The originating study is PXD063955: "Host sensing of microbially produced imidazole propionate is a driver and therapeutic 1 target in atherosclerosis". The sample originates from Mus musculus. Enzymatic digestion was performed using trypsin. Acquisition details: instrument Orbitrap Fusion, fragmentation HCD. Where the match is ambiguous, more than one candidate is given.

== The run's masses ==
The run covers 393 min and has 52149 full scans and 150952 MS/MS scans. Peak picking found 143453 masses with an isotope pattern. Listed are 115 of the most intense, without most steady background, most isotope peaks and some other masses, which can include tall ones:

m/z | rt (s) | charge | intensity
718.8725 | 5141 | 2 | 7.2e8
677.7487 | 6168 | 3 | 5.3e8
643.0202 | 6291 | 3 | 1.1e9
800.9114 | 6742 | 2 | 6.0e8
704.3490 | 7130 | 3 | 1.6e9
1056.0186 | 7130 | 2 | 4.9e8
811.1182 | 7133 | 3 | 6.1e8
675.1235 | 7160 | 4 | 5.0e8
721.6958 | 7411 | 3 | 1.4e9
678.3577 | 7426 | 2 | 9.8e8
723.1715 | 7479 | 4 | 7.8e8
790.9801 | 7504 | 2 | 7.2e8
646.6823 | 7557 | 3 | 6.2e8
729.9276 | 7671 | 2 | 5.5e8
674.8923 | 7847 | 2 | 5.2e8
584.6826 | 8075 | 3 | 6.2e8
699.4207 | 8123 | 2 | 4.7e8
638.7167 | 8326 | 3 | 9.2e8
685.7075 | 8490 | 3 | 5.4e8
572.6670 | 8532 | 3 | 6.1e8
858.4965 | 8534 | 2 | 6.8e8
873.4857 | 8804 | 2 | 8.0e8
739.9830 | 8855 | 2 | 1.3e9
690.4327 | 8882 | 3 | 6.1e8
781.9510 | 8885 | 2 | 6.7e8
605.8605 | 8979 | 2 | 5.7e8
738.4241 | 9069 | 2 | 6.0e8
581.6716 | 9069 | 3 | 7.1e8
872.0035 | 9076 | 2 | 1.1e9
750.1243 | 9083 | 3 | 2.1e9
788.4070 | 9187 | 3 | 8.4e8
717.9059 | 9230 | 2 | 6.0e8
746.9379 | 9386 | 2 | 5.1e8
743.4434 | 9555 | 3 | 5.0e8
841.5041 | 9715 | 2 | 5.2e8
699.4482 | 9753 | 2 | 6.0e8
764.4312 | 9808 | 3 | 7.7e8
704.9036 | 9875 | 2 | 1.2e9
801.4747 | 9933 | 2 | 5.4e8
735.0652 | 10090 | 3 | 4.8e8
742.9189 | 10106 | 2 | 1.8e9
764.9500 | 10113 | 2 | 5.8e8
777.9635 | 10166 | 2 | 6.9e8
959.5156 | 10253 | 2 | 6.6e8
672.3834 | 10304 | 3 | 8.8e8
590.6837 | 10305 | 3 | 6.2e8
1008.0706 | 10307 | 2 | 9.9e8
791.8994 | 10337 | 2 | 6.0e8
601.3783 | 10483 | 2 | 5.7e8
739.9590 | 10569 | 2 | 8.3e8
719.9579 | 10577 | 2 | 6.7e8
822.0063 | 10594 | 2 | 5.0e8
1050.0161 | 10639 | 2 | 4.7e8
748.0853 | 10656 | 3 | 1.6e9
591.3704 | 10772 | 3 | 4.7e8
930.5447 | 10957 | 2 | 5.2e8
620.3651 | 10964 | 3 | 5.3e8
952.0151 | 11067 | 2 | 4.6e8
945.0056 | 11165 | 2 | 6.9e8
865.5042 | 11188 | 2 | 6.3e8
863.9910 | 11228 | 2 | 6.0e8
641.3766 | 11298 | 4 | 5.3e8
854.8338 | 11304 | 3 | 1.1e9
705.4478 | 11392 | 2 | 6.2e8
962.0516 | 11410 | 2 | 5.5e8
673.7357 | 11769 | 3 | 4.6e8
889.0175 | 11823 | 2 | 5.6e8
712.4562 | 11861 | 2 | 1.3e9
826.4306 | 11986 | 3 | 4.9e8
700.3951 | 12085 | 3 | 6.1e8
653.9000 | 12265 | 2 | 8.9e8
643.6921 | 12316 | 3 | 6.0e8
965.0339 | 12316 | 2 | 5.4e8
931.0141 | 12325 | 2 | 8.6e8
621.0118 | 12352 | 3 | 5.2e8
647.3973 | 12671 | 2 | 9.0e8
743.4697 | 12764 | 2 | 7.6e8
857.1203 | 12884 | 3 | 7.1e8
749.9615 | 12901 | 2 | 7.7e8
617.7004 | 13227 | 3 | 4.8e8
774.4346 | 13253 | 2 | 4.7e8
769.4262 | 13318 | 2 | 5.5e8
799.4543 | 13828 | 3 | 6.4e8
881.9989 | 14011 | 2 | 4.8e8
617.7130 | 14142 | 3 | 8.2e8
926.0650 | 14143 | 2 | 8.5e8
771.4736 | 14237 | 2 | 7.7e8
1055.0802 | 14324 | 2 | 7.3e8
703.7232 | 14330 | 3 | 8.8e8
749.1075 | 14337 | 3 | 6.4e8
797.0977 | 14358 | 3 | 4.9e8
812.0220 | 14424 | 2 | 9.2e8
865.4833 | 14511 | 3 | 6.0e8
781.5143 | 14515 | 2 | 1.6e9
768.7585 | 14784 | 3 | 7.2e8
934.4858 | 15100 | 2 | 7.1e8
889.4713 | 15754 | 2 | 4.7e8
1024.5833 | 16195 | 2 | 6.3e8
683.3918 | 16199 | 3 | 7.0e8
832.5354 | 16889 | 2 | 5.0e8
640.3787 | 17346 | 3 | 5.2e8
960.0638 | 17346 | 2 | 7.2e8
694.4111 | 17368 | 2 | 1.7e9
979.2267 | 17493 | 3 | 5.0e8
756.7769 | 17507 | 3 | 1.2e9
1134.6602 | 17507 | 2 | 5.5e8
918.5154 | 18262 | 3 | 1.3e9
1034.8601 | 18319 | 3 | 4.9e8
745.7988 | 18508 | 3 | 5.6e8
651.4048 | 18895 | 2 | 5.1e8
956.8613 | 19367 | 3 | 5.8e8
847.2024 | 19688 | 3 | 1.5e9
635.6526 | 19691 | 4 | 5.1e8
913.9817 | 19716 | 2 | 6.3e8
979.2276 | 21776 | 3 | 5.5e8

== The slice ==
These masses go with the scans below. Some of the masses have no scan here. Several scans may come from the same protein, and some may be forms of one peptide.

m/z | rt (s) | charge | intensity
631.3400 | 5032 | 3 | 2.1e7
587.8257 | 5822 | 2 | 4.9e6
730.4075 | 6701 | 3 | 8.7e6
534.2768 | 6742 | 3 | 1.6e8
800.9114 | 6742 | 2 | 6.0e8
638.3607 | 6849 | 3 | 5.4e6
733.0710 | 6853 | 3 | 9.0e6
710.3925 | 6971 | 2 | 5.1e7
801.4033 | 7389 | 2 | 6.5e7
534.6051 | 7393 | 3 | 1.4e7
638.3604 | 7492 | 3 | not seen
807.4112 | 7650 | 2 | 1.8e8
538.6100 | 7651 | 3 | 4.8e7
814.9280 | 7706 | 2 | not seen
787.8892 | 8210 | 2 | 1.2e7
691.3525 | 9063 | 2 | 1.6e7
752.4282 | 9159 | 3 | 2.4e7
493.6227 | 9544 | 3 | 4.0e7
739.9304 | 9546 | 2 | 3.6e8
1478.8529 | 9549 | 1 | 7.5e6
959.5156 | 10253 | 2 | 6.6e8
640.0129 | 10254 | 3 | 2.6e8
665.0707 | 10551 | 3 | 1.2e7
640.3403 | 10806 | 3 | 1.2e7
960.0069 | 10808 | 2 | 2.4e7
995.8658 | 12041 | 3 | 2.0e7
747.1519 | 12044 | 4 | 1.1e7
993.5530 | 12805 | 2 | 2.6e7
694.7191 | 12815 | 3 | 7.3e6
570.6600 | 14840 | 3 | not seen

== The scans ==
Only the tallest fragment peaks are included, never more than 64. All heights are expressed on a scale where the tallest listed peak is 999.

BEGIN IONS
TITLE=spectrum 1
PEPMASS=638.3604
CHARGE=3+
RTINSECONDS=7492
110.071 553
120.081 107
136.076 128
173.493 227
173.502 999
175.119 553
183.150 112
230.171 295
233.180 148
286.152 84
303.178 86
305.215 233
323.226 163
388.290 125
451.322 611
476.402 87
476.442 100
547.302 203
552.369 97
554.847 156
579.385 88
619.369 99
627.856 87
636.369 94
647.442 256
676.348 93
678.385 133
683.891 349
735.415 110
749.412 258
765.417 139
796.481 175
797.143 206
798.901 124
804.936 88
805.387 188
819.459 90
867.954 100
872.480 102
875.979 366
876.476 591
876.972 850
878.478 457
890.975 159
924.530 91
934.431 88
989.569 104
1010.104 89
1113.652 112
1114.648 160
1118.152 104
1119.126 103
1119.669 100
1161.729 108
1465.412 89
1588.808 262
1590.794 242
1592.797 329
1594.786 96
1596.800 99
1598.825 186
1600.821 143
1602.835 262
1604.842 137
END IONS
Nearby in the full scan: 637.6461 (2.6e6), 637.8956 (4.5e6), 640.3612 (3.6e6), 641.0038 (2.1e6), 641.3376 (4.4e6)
ID: [TMTpro]-EK[TMTpro]LQ[Deamidated]EEMLQR
Reliability: almost certain
Source protein: Vimentin (Vim, P20152)
Ions assigned: 175.119: y1 | 286.152: y2-NH3 | 303.178: y2 | 305.215: tag ion | 547.302: y4 | 554.847: b4++ | 619.369: b5++ | 676.348: y5 | 683.891: b6++ | 749.412: b7++ | 805.387: y6 | 934.431: y7

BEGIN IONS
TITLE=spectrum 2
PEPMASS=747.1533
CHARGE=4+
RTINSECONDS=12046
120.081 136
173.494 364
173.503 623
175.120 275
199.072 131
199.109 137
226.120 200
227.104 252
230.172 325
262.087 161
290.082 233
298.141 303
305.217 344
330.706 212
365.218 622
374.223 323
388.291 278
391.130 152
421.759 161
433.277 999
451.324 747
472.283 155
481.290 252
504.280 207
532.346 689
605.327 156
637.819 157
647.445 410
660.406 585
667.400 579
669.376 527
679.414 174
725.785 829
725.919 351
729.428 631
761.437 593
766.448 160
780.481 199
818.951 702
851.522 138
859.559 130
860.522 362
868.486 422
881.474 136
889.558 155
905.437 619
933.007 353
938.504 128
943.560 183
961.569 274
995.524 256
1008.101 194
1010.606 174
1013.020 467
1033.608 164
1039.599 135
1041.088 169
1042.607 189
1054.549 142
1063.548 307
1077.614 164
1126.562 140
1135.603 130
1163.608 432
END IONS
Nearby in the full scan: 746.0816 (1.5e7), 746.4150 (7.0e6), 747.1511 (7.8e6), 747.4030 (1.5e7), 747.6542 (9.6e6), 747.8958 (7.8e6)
ID: [TMTpro]-QVQSLTC[Carbamidomethyl]EVDALK[TMTpro]GTNESLER
Reliability: almost certain
Source protein: Vimentin (Vim, P20152)
Ions assigned: 175.120: y1 | 262.087: int TC[Carbamidomethyl] | 290.082: int C[Carbamidomethyl]E | 305.217: tag ion | 391.130: int TC[Carbamidomethyl]E | 433.277: b1 | 504.280: y4 | 532.346: b2 | 660.406: b3 | 669.376: y9++ | 725.919: y10++ | 729.428: b4-H2O | 761.437: y11++ | 818.951: y12++ | 860.522: b5 | 868.486: y13++ | 905.437: y8 | 933.007: y14++ | 943.560: b6-H2O | 961.569: b6 | 1013.020: y15++ | 1041.088: b13++ | 1054.549: y16-H2O++ | 1063.548: y16++ | 1163.608: y18++

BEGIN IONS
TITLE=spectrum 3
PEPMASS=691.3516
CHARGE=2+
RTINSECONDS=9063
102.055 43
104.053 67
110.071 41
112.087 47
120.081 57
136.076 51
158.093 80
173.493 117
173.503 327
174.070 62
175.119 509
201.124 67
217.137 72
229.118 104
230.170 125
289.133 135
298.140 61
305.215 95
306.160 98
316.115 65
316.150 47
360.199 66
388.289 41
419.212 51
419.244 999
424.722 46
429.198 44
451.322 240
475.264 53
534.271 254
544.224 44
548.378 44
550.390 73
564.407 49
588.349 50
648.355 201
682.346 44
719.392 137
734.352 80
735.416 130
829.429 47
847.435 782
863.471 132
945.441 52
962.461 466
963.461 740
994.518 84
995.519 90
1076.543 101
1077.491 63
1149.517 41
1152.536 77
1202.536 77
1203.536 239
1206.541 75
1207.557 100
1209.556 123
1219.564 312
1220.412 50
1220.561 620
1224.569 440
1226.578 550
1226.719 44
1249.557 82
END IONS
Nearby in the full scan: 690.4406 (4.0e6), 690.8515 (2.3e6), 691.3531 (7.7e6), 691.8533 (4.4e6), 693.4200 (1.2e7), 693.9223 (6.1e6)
ID: [TMTpro]-DN[Deamidated]LAEDIMR
Reliability: almost certain
Source protein: Vimentin (Vim, P20152)
Ions assigned: 102.055: Imm-E | 104.053: Imm-M | 112.087: Imm-R-NH3 | 158.093: y1-NH3 | 175.119: y1 | 201.124: int N[Deamidated]L-CO | 229.118: int N[Deamidated]L | 289.133: y2-NH3 | 305.215: tag ion | 306.160: y2 | 316.115: int AED | 419.244: y3 | 429.198: int N[Deamidated]LAE | 534.271: y4 | 648.355: b3 | 682.346: precursor-H2O++ | 719.392: b4 | 734.352: y6 | 829.429: y7-H2O | 847.435: y7 | 945.441: b6-H2O | 962.461: y8 | 963.461: b6 | 1076.543: b7

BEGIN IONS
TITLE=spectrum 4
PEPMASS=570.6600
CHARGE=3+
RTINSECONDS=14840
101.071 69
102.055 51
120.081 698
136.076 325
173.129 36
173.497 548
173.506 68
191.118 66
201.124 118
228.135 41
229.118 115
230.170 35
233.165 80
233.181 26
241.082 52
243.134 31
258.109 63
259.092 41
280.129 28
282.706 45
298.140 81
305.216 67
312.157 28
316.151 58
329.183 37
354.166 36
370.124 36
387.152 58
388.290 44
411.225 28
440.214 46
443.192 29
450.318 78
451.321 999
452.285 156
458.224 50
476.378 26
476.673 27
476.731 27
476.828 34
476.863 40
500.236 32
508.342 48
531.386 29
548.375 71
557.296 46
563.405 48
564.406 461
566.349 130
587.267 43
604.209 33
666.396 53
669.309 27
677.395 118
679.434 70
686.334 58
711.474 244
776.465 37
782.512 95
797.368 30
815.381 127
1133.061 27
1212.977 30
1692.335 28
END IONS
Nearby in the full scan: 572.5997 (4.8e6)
ID: VESLQEEIAFLK[TMTpro]
Reliability: almost certain
Source protein: Vimentin (Vim, P20152)
Ions assigned: 101.071: Imm-Q | 102.055: Imm-E | 120.081: Imm-F | 201.124: a2 | 229.118: b2 | 241.082: int EE-H2O | 243.134: int EI | 258.109: int QE | 259.092: int EE | 282.706: y2++ | 298.140: b3-H2O | 305.216: tag ion | 316.151: b3 | 329.183: int SLQ | 387.152: int QEE | 411.225: b4-H2O | 451.321: y1 | 458.224: int ESLQ | 500.236: int LQEE | 557.296: b5 | 564.406: y2 | 669.309: b6-NH3 | 686.334: b6 | 711.474: y3 | 782.512: y4 | 797.368: b7-H2O | 815.381: b7

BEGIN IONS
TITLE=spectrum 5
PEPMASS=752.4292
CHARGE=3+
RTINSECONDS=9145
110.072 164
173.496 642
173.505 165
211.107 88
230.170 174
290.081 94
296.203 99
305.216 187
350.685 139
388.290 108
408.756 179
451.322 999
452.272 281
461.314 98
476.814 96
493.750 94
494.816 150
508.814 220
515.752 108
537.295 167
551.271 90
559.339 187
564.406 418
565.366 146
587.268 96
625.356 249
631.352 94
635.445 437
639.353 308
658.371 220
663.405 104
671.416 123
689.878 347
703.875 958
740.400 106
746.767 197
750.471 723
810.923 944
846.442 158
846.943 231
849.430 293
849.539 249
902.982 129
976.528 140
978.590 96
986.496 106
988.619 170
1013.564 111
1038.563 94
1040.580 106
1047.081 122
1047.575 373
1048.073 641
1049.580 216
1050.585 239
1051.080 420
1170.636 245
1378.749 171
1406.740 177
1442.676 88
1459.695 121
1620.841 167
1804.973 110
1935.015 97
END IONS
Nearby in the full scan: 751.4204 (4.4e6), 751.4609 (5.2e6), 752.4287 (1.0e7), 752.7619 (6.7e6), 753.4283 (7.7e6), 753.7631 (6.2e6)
ID: [TMTpro]-RQVQSLTC[Carbamidomethyl]EVDALK[TMTpro]
Reliability: almost certain
Source protein: Vimentin (Vim, P20152)
Ions assigned: 290.081: int C[Carbamidomethyl]E | 305.216: tag ion | 408.756: b4++ | 451.322: y1 | 452.272: b5++ | 461.314: b1 | 508.814: b6++ | 559.339: b7++ | 564.406: y2 | 635.445: y3 | 639.353: b8++ | 671.416: b3-NH3 | 703.875: b9++ | 750.471: y4 | 810.923: b11++ | 846.442: b12++ | 846.943: b12++ isotope | 849.539: y5 | 902.982: b13++ | 978.590: y6 | 1378.749: a9 | 1406.740: b9 | 1620.841: b11 | 1804.973: b13

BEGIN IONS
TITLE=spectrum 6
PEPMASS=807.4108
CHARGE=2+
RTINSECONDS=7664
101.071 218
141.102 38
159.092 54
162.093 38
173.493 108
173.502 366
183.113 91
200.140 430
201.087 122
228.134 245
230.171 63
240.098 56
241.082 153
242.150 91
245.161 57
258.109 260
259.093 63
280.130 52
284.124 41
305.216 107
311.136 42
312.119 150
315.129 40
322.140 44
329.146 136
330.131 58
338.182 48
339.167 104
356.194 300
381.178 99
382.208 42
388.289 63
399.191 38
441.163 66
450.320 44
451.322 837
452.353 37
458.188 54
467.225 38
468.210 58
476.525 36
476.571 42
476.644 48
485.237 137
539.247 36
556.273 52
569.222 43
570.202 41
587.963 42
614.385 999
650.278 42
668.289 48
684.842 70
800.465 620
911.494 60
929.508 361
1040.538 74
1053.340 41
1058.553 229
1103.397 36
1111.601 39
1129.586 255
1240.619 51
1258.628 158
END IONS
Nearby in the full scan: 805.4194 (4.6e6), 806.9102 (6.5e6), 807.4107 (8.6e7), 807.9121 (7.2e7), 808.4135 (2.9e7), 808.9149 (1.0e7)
ID: NLQEAEEWYK[TMTpro]
Reliability: almost certain
Source protein: Vimentin (Vim, P20152) (or a close relative)
Ions assigned: 101.071: Imm-Q | 159.092: Imm-W | 200.140: a2 | 201.087: int EA | 228.134: b2 | 240.098: int QE-H2O | 241.082: int EE-H2O | 242.150: int LQ | 258.109: int QE | 259.093: int EE | 305.216: tag ion | 311.136: int QEA-H2O | 312.119: int EAE-H2O | 329.146: int QEA | 330.131: int EAE | 338.182: b3-H2O | 339.167: b3-NH3 | 356.194: b3 | 451.322: y1 | 458.188: int QEAE | 467.225: b4-H2O | 468.210: b4-NH3 | 485.237: b4 | 539.247: b5-NH3 | 556.273: b5 | 614.385: y2 | 668.289: b6-NH3 | 684.842: y8-H2O++ | 800.465: y3 | 911.494: y4-H2O | 929.508: y4 | 1040.538: y5-H2O | 1058.553: y5 | 1129.586: y6 | 1240.619: y7-H2O | 1258.628: y7

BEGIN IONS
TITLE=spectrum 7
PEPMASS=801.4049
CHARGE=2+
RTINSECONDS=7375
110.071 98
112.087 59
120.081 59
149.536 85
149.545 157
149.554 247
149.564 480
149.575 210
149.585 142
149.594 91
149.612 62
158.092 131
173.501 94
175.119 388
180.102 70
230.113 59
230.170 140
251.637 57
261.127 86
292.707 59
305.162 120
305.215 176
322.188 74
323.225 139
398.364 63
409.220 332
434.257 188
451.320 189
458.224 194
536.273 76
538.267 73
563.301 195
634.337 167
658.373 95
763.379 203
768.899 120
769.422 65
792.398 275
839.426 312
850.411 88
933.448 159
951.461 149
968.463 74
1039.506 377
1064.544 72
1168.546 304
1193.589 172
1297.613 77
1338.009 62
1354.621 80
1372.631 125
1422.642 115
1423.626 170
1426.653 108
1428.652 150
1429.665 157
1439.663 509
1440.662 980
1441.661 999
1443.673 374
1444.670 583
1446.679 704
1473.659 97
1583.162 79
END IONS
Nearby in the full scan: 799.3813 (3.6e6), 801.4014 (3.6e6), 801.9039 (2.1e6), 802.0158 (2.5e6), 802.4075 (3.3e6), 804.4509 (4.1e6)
ID: [TMTpro]-EEAESTLQ[Deamidated]SFR
Reliability: almost certain
Source protein: Vimentin (Vim, P20152)
Ions assigned: 112.087: Imm-R-NH3 | 120.081: Imm-F | 158.092: y1-NH3 | 175.119: y1 | 305.162: y2-NH3 | 305.215: tag ion | 322.188: y2 | 409.220: y3 | 434.257: b1 | 538.267: y4 | 563.301: b2 | 634.337: b3 | 763.379: b4 | 792.398: precursor-H2O++ | 839.426: y7 | 850.411: b5 | 933.448: b6-H2O | 951.461: b6 | 968.463: y8 | 1039.506: y9 | 1064.544: b7 | 1168.546: y10 | 1193.589: b8

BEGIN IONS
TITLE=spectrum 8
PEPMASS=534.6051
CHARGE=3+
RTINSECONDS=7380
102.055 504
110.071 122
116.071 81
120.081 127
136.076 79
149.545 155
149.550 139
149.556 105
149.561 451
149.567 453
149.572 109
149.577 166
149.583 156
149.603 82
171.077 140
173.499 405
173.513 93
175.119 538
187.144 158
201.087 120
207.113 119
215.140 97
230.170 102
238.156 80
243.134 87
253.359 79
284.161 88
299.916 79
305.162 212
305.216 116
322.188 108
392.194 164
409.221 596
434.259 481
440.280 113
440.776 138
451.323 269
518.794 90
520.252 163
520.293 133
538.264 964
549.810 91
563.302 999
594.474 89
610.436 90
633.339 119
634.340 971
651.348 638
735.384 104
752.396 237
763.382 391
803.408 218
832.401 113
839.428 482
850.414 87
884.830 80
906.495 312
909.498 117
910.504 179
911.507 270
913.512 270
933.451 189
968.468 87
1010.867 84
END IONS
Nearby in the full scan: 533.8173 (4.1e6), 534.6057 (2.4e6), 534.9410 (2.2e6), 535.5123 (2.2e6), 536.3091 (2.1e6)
Same neutral mass as scan 7, in a different charge state and at about the same time. Shared peaks include that scan's b4, b5, y1, y2, y3, y4, y7 and y8.
ID: [TMTpro]-EEAESTLQ[Deamidated]SFR
Reliability: almost certain
Source protein: Vimentin (Vim, P20152)
Ions assigned: 102.055: Imm-E | 120.081: Imm-F | 175.119: y1 | 187.144: int TL-CO | 201.087: int EA | 215.140: int TL | 243.134: int LQ[Deamidated] | 305.162: y2-NH3 | 305.216: tag ion | 322.188: y2 | 392.194: y3-NH3 | 409.221: y3 | 434.259: b1 | 520.252: y4-H2O | 538.264: y4 | 563.302: b2 | 633.339: y5-H2O | 634.340: b3 | 651.348: y5 | 735.384: a4 | 752.396: y6 | 763.382: b4 | 832.401: b5-H2O | 839.428: y7 | 850.414: b5 | 933.451: b6-H2O | 968.468: y8

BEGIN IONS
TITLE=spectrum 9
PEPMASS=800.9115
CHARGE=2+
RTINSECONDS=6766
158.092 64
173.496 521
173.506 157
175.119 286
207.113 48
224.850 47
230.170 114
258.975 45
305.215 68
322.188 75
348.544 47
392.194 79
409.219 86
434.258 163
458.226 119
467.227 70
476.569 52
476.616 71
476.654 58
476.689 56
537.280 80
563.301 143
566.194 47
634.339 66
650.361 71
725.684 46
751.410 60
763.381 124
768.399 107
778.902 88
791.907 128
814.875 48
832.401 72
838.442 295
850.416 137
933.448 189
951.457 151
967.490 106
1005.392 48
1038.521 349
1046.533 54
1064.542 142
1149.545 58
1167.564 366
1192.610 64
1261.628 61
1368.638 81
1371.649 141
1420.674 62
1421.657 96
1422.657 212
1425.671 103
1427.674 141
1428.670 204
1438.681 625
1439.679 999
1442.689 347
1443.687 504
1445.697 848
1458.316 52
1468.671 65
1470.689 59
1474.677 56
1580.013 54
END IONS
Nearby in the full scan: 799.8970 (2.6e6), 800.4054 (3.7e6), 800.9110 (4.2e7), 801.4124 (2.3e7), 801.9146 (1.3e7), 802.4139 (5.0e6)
Relative to scan 8, the neutral mass is about 0.99 Da lighter. Shared peaks include scan 8's b1, b2, b3, b4, b5, y1, y2 and y3. Moved by the same mass: that scan's y4 to 537.280, y5 to 650.361, y6 to 751.410, y7 to 838.442, y8 to 967.490.
ID: [TMTpro]-EEAESTLQSFR
Reliability: almost certain
Source protein: Vimentin (Vim, P20152)
Ions assigned: 158.092: y1-NH3 | 175.119: y1 | 305.215: tag ion | 322.188: y2 | 392.194: y3-NH3 | 409.219: y3 | 434.258: b1 | 537.280: y4 | 563.301: b2 | 634.339: b3 | 650.361: y5 | 751.410: y6 | 763.381: b4 | 791.907: precursor-H2O++ | 832.401: b5-H2O | 838.442: y7 | 850.416: b5 | 933.448: b6-H2O | 951.457: b6 | 967.490: y8 | 1038.521: y9 | 1046.533: b7-H2O | 1064.542: b7 | 1149.545: y10-H2O | 1167.564: y10 | 1192.610: b8 | 1261.628: b9-H2O

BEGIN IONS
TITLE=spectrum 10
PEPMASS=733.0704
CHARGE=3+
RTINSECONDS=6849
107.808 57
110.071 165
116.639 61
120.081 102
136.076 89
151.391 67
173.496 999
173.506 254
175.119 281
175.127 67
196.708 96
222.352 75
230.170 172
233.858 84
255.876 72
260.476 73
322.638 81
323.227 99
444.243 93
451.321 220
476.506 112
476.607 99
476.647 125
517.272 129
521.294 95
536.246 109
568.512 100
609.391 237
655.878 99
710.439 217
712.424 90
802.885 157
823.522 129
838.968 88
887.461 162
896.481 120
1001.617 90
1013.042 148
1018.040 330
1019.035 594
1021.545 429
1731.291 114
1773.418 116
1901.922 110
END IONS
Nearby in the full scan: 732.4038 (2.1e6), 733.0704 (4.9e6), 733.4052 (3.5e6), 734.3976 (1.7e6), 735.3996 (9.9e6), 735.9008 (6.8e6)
ID: [TMTpro]-TN[Deamidated]EK[TMTpro]VELQELNDR
Reliability: more likely than not
Source protein: Vimentin (Vim, P20152) (or a close relative), if the peptide is right
Ions assigned: 175.119: y1 | 444.243: y7++ | 517.272: y4 | 521.294: b2 | 655.878: b6++ | 712.424: b7++ | 838.968: y11++ | 887.461: y7 | 896.481: y12++

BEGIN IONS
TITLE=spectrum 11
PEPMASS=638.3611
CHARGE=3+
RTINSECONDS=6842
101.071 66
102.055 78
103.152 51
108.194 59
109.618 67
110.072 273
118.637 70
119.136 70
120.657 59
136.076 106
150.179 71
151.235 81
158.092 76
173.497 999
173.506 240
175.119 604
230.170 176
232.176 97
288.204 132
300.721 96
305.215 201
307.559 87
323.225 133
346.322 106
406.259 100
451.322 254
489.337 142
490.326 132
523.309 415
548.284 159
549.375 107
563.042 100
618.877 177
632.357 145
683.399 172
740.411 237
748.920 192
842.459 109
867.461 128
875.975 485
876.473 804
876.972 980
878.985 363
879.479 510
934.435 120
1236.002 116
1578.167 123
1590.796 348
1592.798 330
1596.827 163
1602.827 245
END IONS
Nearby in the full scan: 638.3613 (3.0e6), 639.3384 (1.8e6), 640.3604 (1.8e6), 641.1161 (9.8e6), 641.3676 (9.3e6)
ID: [TMTpro]-EK[TMTpro]LQEEMLQ[Deamidated]R
Reliability: almost certain
Source protein: Vimentin (Vim, P20152)
Ions assigned: 101.071: Imm-Q | 102.055: Imm-E | 158.092: y1-NH3 | 175.119: y1 | 305.215: tag ion | 406.259: a1 | 490.326: b3++ | 548.284: y4 | 618.877: b5++ | 632.357: precursor-H2O+++ | 683.399: b6++ | 740.411: y9++ | 748.920: b7++ | 934.435: y7

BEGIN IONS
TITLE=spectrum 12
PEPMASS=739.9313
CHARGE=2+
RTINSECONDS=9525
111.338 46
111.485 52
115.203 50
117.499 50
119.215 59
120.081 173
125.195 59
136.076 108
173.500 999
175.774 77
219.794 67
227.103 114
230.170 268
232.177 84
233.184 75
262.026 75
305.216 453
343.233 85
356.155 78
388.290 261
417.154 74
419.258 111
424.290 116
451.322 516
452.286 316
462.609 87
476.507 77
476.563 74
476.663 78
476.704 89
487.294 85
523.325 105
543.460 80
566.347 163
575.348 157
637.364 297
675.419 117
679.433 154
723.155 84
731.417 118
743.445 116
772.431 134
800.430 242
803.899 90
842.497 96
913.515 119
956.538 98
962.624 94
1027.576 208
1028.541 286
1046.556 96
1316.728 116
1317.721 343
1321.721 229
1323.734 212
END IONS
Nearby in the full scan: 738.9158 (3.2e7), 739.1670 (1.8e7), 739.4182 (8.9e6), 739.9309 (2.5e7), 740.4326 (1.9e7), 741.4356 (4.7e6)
ID: [TMTpro]-FANYIDK[TMTpro]
Reliability: almost certain
Source protein: Vimentin (Vim, P20152)
Ions assigned: 120.081: Imm-F | 136.076: Imm-Y | 305.216: tag ion | 424.290: a1 | 451.322: y1 | 452.286: b1 | 523.325: b2 | 566.347: y2 | 637.364: b3 | 679.433: y3 | 731.417: precursor-NH3++ | 772.431: a4 | 800.430: b4 | 842.497: y4 | 913.515: b5 | 956.538: y5 | 1027.576: y6 | 1028.541: b6

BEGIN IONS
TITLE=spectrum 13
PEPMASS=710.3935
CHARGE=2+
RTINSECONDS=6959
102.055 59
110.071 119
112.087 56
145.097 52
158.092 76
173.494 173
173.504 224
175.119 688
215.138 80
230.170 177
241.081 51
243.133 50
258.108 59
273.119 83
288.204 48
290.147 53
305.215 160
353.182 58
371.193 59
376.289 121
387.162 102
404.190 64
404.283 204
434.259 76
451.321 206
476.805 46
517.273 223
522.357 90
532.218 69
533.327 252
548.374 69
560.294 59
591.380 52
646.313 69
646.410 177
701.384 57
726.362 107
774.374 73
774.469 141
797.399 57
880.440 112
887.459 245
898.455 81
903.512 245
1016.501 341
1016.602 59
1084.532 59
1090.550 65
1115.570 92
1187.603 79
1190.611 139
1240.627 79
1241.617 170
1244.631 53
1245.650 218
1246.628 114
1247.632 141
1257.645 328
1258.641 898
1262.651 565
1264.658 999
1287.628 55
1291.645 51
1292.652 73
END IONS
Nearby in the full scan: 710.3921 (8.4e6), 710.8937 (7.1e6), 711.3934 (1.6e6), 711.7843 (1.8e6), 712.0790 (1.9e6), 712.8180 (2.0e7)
ID: [TMTpro]-VELQELNDR
Reliability: almost certain
Source protein: Vimentin (Vim, P20152) (or a close relative)
Ions assigned: 102.055: Imm-E | 112.087: Imm-R-NH3 | 158.092: y1-NH3 | 175.119: y1 | 273.119: y2-NH3 | 290.147: y2 | 305.215: tag ion | 353.182: int ELQ-H2O | 371.193: int ELQ | 376.289: a1 | 387.162: y3-NH3 | 404.190: y3 | 404.283: b1 | 517.273: y4 | 533.327: b2 | 646.313: y5 | 646.410: b3 | 701.384: precursor-H2O++ | 774.374: y6 | 774.469: b4 | 887.459: y7 | 903.512: b5 | 1016.501: y8 | 1016.602: b6

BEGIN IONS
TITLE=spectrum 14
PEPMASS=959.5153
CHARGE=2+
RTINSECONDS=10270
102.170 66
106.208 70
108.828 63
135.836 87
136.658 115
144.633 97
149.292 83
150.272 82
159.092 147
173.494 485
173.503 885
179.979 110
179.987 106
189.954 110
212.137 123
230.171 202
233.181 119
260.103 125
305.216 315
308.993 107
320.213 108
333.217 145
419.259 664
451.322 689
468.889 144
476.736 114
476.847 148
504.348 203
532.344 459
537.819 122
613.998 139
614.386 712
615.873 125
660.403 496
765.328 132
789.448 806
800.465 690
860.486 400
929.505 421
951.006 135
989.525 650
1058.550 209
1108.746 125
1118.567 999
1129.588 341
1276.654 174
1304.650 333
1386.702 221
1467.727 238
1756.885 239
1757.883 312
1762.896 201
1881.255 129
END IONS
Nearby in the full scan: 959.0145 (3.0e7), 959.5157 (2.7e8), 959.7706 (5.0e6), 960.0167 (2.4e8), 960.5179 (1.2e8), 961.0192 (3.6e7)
Relative to scan 6, the neutral mass is about 304.21 Da heavier. Shared peaks include scan 6's y1, y2, y3, y4, y5 and y6. Moved by the same mass: that scan's b2 to 532.344, b3 to 660.403, b4 to 789.448, b5 to 860.486.
ID: [TMTpro]-NLQEAEEWYK[TMTpro]
Reliability: almost certain
Source protein: Vimentin (Vim, P20152) (or a close relative)
Ions assigned: 159.092: Imm-W | 305.216: tag ion | 419.259: b1 | 451.322: y1 | 504.348: a2 | 532.344: b2 | 614.386: y2 | 660.403: b3 | 789.448: b4 | 800.465: y3 | 860.486: b5 | 929.505: y4 | 951.006: precursor-NH3++ | 989.525: b6 | 1058.550: y5 | 1118.567: b7 | 1129.588: y6 | 1276.654: a8 | 1304.650: b8 | 1386.702: y8 | 1467.727: b9

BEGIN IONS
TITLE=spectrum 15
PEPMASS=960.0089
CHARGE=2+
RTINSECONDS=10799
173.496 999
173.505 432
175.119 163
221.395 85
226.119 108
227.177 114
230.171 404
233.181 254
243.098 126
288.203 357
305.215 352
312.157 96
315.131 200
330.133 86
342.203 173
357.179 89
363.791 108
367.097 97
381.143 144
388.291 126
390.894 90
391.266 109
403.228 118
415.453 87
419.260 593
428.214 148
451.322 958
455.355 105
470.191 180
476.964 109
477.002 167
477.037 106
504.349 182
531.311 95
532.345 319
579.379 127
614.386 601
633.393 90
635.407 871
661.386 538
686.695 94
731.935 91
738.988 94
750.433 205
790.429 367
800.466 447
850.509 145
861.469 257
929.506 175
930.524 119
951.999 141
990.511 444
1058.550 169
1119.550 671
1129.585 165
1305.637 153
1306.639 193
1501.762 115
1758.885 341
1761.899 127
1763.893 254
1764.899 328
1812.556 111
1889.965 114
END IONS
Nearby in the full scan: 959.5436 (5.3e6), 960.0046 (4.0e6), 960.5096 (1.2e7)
Compared with scan 14, this peptide measures about 0.99 Da heavier. The peaks in common include that scan's b1, b2, y1, y2, y3, y4, y5 and y6. Shifted by that mass: scan 14's b3 to 661.386, b4 to 790.429, b5 to 861.469, b6 to 990.511, b7 to 1119.550.
ID: [TMTpro]-NLQ[Deamidated]EAEEWYK[TMTpro]
Reliability: almost certain
Source protein: Vimentin (Vim, P20152) (or a close relative)
Ions assigned: 305.215: tag ion | 330.133: int Q[Deamidated]EA | 391.266: a1 | 419.260: b1 | 451.322: y1 | 504.349: a2 | 532.345: b2 | 614.386: y2 | 633.393: a3 | 661.386: b3 | 790.429: b4 | 800.466: y3 | 861.469: b5 | 929.506: y4 | 990.511: b6 | 1058.550: y5 | 1119.550: b7 | 1129.585: y6 | 1305.637: b8 | 1306.639: b8 isotope

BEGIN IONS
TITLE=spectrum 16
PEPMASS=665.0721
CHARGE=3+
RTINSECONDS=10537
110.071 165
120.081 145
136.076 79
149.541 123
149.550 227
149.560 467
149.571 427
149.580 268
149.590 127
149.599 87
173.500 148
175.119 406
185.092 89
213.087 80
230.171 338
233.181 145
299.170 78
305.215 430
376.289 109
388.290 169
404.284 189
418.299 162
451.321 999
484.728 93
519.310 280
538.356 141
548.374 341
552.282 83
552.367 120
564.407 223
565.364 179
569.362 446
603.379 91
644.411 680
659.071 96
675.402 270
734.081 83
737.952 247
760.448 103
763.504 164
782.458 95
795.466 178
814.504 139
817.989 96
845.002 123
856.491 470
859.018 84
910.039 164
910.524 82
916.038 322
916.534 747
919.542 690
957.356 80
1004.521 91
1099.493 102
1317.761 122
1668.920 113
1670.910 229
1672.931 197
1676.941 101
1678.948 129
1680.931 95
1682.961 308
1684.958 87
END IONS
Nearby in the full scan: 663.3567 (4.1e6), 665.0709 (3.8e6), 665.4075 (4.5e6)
ID: [TMTpro]-VDVSK[TMTpro]PDLTAALR
Reliability: almost certain
Source protein: Vimentin (Vim, P20152)
Ions assigned: 175.119: y1 | 305.215: tag ion | 376.289: a1 | 404.284: b1 | 519.310: b2 | 569.362: b5++ | 644.411: y6 | 659.071: precursor-H2O+++ | 675.402: b7++ | 737.952: y11++ | 795.466: y12++ | 817.989: b10++ | 856.491: y8 | 910.039: b12++

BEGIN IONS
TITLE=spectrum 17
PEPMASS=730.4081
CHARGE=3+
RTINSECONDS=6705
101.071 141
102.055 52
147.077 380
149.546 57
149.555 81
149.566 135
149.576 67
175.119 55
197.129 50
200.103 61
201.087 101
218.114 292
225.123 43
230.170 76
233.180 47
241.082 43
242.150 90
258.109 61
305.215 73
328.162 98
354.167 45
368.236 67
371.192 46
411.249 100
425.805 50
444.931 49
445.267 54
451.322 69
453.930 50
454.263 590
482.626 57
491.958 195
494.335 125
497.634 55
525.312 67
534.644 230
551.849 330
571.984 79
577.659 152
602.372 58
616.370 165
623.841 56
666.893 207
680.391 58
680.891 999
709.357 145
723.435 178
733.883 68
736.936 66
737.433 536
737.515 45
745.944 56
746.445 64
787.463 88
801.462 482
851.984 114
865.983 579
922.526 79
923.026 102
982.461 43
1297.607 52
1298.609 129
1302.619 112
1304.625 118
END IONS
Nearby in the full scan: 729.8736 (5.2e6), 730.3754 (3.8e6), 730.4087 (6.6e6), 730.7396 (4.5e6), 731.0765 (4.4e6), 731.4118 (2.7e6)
ID: [TMTpro]-K[TMTpro]LHDEEIQELQAQ
Reliability: almost certain
Source protein: Vimentin (Vim, P20152)
Ions assigned: 101.071: Imm-Q | 102.055: Imm-E | 147.077: y1 | 200.103: y2-H2O | 201.087: y2-NH3 | 218.114: y2 | 242.150: int IQ | 258.109: int QE | 305.215: tag ion | 328.162: y3-H2O | 371.192: int EIQ | 425.805: b2++ | 494.335: b3++ | 551.849: b4++ | 616.370: b5++ | 680.891: b6++ | 737.433: b7++ | 737.515: b1 | 801.462: b8++ | 865.983: b9++ | 922.526: b10++ | 923.026: b10++ isotope

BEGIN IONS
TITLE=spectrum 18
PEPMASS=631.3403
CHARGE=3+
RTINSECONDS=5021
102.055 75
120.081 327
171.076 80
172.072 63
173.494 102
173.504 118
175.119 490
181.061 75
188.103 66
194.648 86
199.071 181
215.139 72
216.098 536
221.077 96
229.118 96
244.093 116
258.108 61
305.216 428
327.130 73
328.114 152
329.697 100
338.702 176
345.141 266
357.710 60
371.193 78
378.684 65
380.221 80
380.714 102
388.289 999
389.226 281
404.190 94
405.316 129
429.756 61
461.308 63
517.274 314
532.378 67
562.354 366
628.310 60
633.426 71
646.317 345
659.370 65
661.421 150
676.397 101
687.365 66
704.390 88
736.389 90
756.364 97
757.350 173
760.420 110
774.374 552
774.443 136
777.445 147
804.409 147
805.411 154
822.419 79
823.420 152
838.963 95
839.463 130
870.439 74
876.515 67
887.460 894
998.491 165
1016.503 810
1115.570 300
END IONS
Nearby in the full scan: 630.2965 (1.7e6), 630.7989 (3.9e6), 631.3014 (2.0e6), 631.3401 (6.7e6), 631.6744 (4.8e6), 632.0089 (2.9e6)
Compared with scan 13, the neutral mass is about 472.23 Da heavier. The peaks in common include that scan's y1, y3, y4, y5, y6, y7 and y8. Shifted by that mass: that scan's b1 to 876.515 (b5 here).
ID: TNEK[TMTpro]VELQELNDR
Reliability: almost certain
Source protein: Vimentin (Vim, P20152) (or a close relative)
Ions assigned: 102.055: Imm-E | 175.119: y1 | 188.103: a2 | 199.071: b2-NH3 | 216.098: b2 | 229.118: int VE | 244.093: int NE | 258.108: int QE | 305.216: tag ion | 327.130: b3-H2O | 328.114: b3-NH3 | 345.141: b3 | 371.193: int ELQ | 378.684: y6-H2O++ | 380.221: b4-H2O++ | 380.714: b4-NH3++ | 389.226: b4++ | 404.190: y3 | 429.756: b5-H2O++ | 517.274: y4 | 532.378: int K[TMTpro]V | 562.354: int EK[TMTpro] | 628.310: y5-H2O | 646.317: y5 | 661.421: int EK[TMTpro]V | 676.397: int NEK[TMTpro] | 756.364: y6-H2O | 757.350: y6-NH3 | 760.420: b4-NH3 | 774.374: y6 | 774.443: y10++ | 777.445: b4 | 838.963: y11++ | 839.463: y11++ isotope | 870.439: y7-NH3 | 876.515: b5 | 887.460: y7 | 998.491: y8-H2O | 1016.503: y8 | 1115.570: y9

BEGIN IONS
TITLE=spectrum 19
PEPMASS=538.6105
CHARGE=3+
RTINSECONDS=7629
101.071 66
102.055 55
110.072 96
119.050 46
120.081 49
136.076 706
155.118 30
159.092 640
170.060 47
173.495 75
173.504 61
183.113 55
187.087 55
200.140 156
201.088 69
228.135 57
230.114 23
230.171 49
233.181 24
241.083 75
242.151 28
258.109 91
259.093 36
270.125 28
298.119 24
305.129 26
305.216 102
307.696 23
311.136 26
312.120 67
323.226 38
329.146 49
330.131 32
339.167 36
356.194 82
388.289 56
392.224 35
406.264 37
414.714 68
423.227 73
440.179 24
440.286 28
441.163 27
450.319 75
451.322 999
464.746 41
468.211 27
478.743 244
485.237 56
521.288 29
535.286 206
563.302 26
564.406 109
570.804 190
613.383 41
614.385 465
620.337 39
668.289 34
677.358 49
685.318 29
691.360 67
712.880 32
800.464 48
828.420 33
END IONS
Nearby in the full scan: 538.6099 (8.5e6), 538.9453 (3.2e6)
The same neutral mass as scan 6, in a different charge state. Shared peaks include scan 6's b2, b3, b4, y1, y2 and y3.
ID: NLQEAEEWYK[TMTpro]
Reliability: almost certain
Source protein: Vimentin (Vim, P20152) (or a close relative)
Ions assigned: 101.071: Imm-Q | 102.055: Imm-E | 136.076: Imm-Y | 159.092: Imm-W | 200.140: a2 | 201.088: int EA | 228.135: b2 | 230.114: int QE-CO | 241.083: int EE-H2O | 242.151: int LQ | 258.109: int QE | 259.093: int EE | 305.216: tag ion | 307.696: y2++ | 311.136: int QEA-H2O | 312.120: int EAE-H2O | 329.146: int QEA | 330.131: int EAE | 339.167: b3-NH3 | 356.194: b3 | 392.224: y3-NH3++ | 451.322: y1 | 468.211: b4-NH3 | 485.237: b4 | 614.385: y2 | 668.289: b6-NH3 | 685.318: b6 | 800.464: y3

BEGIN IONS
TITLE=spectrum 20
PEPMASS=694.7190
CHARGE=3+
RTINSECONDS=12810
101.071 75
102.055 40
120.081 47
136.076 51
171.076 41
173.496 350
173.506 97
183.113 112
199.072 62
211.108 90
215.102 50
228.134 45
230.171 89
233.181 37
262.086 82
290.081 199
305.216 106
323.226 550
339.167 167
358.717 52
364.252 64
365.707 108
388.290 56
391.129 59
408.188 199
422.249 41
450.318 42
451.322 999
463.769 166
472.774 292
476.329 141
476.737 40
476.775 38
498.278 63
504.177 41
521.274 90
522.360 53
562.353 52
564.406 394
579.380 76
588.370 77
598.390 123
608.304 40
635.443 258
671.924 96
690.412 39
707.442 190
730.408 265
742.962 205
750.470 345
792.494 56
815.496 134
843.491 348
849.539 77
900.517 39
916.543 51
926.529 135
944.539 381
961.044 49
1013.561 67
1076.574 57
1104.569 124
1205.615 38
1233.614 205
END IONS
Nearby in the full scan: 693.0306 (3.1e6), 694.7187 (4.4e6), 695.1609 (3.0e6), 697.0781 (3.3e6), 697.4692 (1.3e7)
ID: [TMTpro]-Q[Ammonia-loss]VQSLTC[Carbamidomethyl]EVDALK[TMTpro]
Reliability: less likely
Alternative assignments: [TMTpro]-QVQ[Ammonia-loss]SLTC[Carbamidomethyl]EVDALK[TMTpro] - less likely
Source protein: Vimentin (Vim, P20152), if the peptide is right
Ions assigned under the best match: 101.071: Imm-Q | 102.055: Imm-E | 215.102: int VD | 228.134: int VQ | 262.086: int TC[Carbamidomethyl] | 290.081: int C[Carbamidomethyl]E | 305.216: tag ion | 391.129: int TC[Carbamidomethyl]E | 451.322: y1 | 504.177: int C[Carbamidomethyl]EVD | 564.406: y2 | 635.443: y3 | 730.408: b4 | 750.470: y4 | 815.496: a5 | 843.491: b5 | 849.539: y5 | 916.543: a6 | 926.529: b6-H2O | 944.539: b6 | 1076.574: a7 | 1104.569: b7 | 1205.615: a8 | 1233.614: b8

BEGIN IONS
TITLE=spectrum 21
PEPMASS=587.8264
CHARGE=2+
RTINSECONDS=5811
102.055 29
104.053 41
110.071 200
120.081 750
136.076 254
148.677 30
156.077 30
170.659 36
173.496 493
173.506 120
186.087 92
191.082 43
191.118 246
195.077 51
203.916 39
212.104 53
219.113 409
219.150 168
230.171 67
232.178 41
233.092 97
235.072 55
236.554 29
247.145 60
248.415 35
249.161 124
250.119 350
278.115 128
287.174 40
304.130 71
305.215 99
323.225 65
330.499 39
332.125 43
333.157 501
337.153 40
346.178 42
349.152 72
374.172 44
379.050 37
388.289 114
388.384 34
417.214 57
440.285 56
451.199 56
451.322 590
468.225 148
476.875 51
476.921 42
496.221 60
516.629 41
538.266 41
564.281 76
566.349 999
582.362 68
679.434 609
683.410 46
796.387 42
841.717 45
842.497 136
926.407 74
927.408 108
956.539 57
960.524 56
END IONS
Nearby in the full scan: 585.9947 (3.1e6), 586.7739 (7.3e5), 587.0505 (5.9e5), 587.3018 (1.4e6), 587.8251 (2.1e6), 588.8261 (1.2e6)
Compared with scan 12, the neutral mass is about 304.21 Da lighter. Recurring here: that scan's y1, y2, y3, y4 and y5. Moved by the same mass: scan 12's b2 to 219.113, b3 to 333.157, b4 to 496.221.
ID: FANYIDK[TMTpro]
Reliability: highly likely
Source protein: Vimentin (Vim, P20152)
Ions assigned: 120.081: Imm-F | 136.076: Imm-Y | 186.087: int AN | 191.118: a2 | 219.113: b2 | 250.119: int NY-CO | 278.115: int NY | 305.215: tag ion | 333.157: b3 | 349.152: int ANY | 451.322: y1 | 468.225: a4 | 496.221: b4 | 566.349: y2 | 679.434: y3 | 842.497: y4 | 956.539: y5

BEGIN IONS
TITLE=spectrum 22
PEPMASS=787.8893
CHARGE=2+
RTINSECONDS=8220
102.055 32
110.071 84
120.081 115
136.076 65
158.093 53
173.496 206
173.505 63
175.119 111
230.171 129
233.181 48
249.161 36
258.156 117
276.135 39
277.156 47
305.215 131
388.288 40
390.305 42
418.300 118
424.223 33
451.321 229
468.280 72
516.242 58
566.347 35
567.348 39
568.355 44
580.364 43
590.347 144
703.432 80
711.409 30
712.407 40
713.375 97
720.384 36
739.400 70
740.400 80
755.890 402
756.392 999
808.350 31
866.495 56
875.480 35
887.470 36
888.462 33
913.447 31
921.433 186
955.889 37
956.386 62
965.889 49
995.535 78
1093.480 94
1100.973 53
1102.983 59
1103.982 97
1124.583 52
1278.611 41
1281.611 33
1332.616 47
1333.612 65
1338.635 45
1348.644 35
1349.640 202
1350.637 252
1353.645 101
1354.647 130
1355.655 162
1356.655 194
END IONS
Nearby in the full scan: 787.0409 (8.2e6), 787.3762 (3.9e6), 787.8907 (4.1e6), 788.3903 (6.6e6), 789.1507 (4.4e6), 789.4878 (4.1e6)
ID: [TMTpro]-LGDLYEEEM[Oxidation]R
Reliability: highly likely
Source protein: Vimentin (Vim, P20152)
Ions assigned: 102.055: Imm-E | 136.076: Imm-Y | 158.093: y1-NH3 | 175.119: y1 | 258.156: y2-CH4SO | 305.215: tag ion | 390.305: a1 | 418.300: b1 | 516.242: y4-CH4SO | 590.347: b3 | 703.432: b4 | 755.890: precursor-CH4SO++ | 808.350: y6-CH4SO | 866.495: b5 | 921.433: y7-CH4SO | 995.535: b6 | 1093.480: y9-CH4SO | 1124.583: b7

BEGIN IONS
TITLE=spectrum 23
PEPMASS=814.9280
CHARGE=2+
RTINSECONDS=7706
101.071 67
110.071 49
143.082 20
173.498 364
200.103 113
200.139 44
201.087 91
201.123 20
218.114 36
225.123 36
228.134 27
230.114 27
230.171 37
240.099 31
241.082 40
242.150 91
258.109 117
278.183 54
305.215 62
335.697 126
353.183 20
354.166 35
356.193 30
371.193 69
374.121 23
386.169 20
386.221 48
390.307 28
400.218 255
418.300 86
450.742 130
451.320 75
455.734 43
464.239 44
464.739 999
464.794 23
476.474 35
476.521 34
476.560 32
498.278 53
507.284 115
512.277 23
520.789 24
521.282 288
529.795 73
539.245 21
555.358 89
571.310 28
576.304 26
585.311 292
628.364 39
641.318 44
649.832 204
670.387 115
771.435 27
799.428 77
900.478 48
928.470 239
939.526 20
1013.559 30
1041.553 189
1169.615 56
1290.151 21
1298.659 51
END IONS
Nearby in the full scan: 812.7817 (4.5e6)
ID: [TMTpro]-LHDEEIQELQA
Reliability: almost certain
Source protein: Vimentin (Vim, P20152)
Ions assigned: 101.071: Imm-Q | 110.071: Imm-H | 200.103: y2-H2O | 201.087: y2-NH3 | 218.114: y2 | 230.114: int QE-CO | 240.099: int QE-H2O | 242.150: int IQ | 258.109: int QE | 305.215: tag ion | 353.183: int EIQ-H2O | 371.193: int EIQ | 374.121: int DEE | 390.307: a1 | 418.300: b1 | 455.734: b5-H2O++ | 464.739: b5++ | 512.277: b6-H2O++ | 521.282: b6++ | 555.358: b2 | 576.304: b7-H2O++ | 585.311: b7++ | 641.318: b8-NH3++ | 649.832: b8++ | 670.387: b3 | 771.435: a4 | 799.428: b4 | 900.478: a5 | 928.470: b5 | 1013.559: a6 | 1041.553: b6 | 1169.615: b7 | 1298.659: b8

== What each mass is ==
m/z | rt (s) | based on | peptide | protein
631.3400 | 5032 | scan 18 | TNEK[TMTpro]VELQELNDR | Vim (or a close relative)
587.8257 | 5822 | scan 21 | FANYIDK[TMTpro] | Vim
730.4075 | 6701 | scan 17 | [TMTpro]-K[TMTpro]LHDEEIQELQAQ | Vim
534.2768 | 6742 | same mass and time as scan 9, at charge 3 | [TMTpro]-EEAESTLQSFR | Vim
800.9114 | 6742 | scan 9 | [TMTpro]-EEAESTLQSFR | Vim
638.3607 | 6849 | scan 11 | [TMTpro]-EK[TMTpro]LQEEMLQ[Deamidated]R | Vim
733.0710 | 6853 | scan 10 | [TMTpro]-TN[Deamidated]EK[TMTpro]VELQELNDR (uncertain) | Vim (or a close relative), if the peptide is right
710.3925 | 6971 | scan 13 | [TMTpro]-VELQELNDR | Vim (or a close relative)
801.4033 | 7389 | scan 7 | [TMTpro]-EEAESTLQ[Deamidated]SFR | Vim
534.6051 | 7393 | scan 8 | [TMTpro]-EEAESTLQ[Deamidated]SFR | Vim
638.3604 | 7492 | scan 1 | [TMTpro]-EK[TMTpro]LQ[Deamidated]EEMLQR | Vim
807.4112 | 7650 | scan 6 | NLQEAEEWYK[TMTpro] | Vim (or a close relative)
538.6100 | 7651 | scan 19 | NLQEAEEWYK[TMTpro] | Vim (or a close relative)
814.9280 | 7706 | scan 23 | [TMTpro]-LHDEEIQELQA | Vim
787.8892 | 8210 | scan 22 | [TMTpro]-LGDLYEEEM[Oxidation]R | Vim
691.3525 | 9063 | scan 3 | [TMTpro]-DN[Deamidated]LAEDIMR | Vim
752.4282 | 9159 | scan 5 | [TMTpro]-RQVQSLTC[Carbamidomethyl]EVDALK[TMTpro] | Vim
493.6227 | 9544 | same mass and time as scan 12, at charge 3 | [TMTpro]-FANYIDK[TMTpro] | Vim
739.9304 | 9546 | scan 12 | [TMTpro]-FANYIDK[TMTpro] | Vim
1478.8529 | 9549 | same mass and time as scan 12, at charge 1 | [TMTpro]-FANYIDK[TMTpro] | Vim
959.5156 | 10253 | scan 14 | [TMTpro]-NLQEAEEWYK[TMTpro] | Vim (or a close relative)
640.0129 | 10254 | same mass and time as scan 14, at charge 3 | [TMTpro]-NLQEAEEWYK[TMTpro] | Vim (or a close relative)
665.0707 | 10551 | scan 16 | [TMTpro]-VDVSK[TMTpro]PDLTAALR | Vim
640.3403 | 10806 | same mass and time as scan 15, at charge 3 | [TMTpro]-NLQ[Deamidated]EAEEWYK[TMTpro] | Vim (or a close relative)
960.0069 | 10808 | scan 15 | [TMTpro]-NLQ[Deamidated]EAEEWYK[TMTpro] | Vim (or a close relative)
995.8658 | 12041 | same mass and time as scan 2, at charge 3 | [TMTpro]-QVQSLTC[Carbamidomethyl]EVDALK[TMTpro]GTNESLER | Vim
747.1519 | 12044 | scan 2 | [TMTpro]-QVQSLTC[Carbamidomethyl]EVDALK[TMTpro]GTNESLER | Vim
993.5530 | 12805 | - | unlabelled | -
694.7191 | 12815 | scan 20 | [TMTpro]-Q[Ammonia-loss]VQSLTC[Carbamidomethyl]EVDALK[TMTpro] (only a guess) | Vim, if the peptide is right
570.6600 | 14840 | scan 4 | VESLQEEIAFLK[TMTpro] | Vim

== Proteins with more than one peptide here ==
- Scans 1, 2, 3, 4, 5, 6, 7, 8, 9, 11, 12, 13, 14, 15, 16, 17, 18, 19, 21, 22 and 23: 14 peptides of Vimentin (Vim, P20152). These scans cover residues 101-120, 146-155, 176-184, 187-207, 224-248, 258-270, 283-292 and 321-342 of its 466 residues. 3 of the peptides could also come from a close relative. Scans 10 and 20 may belong here too.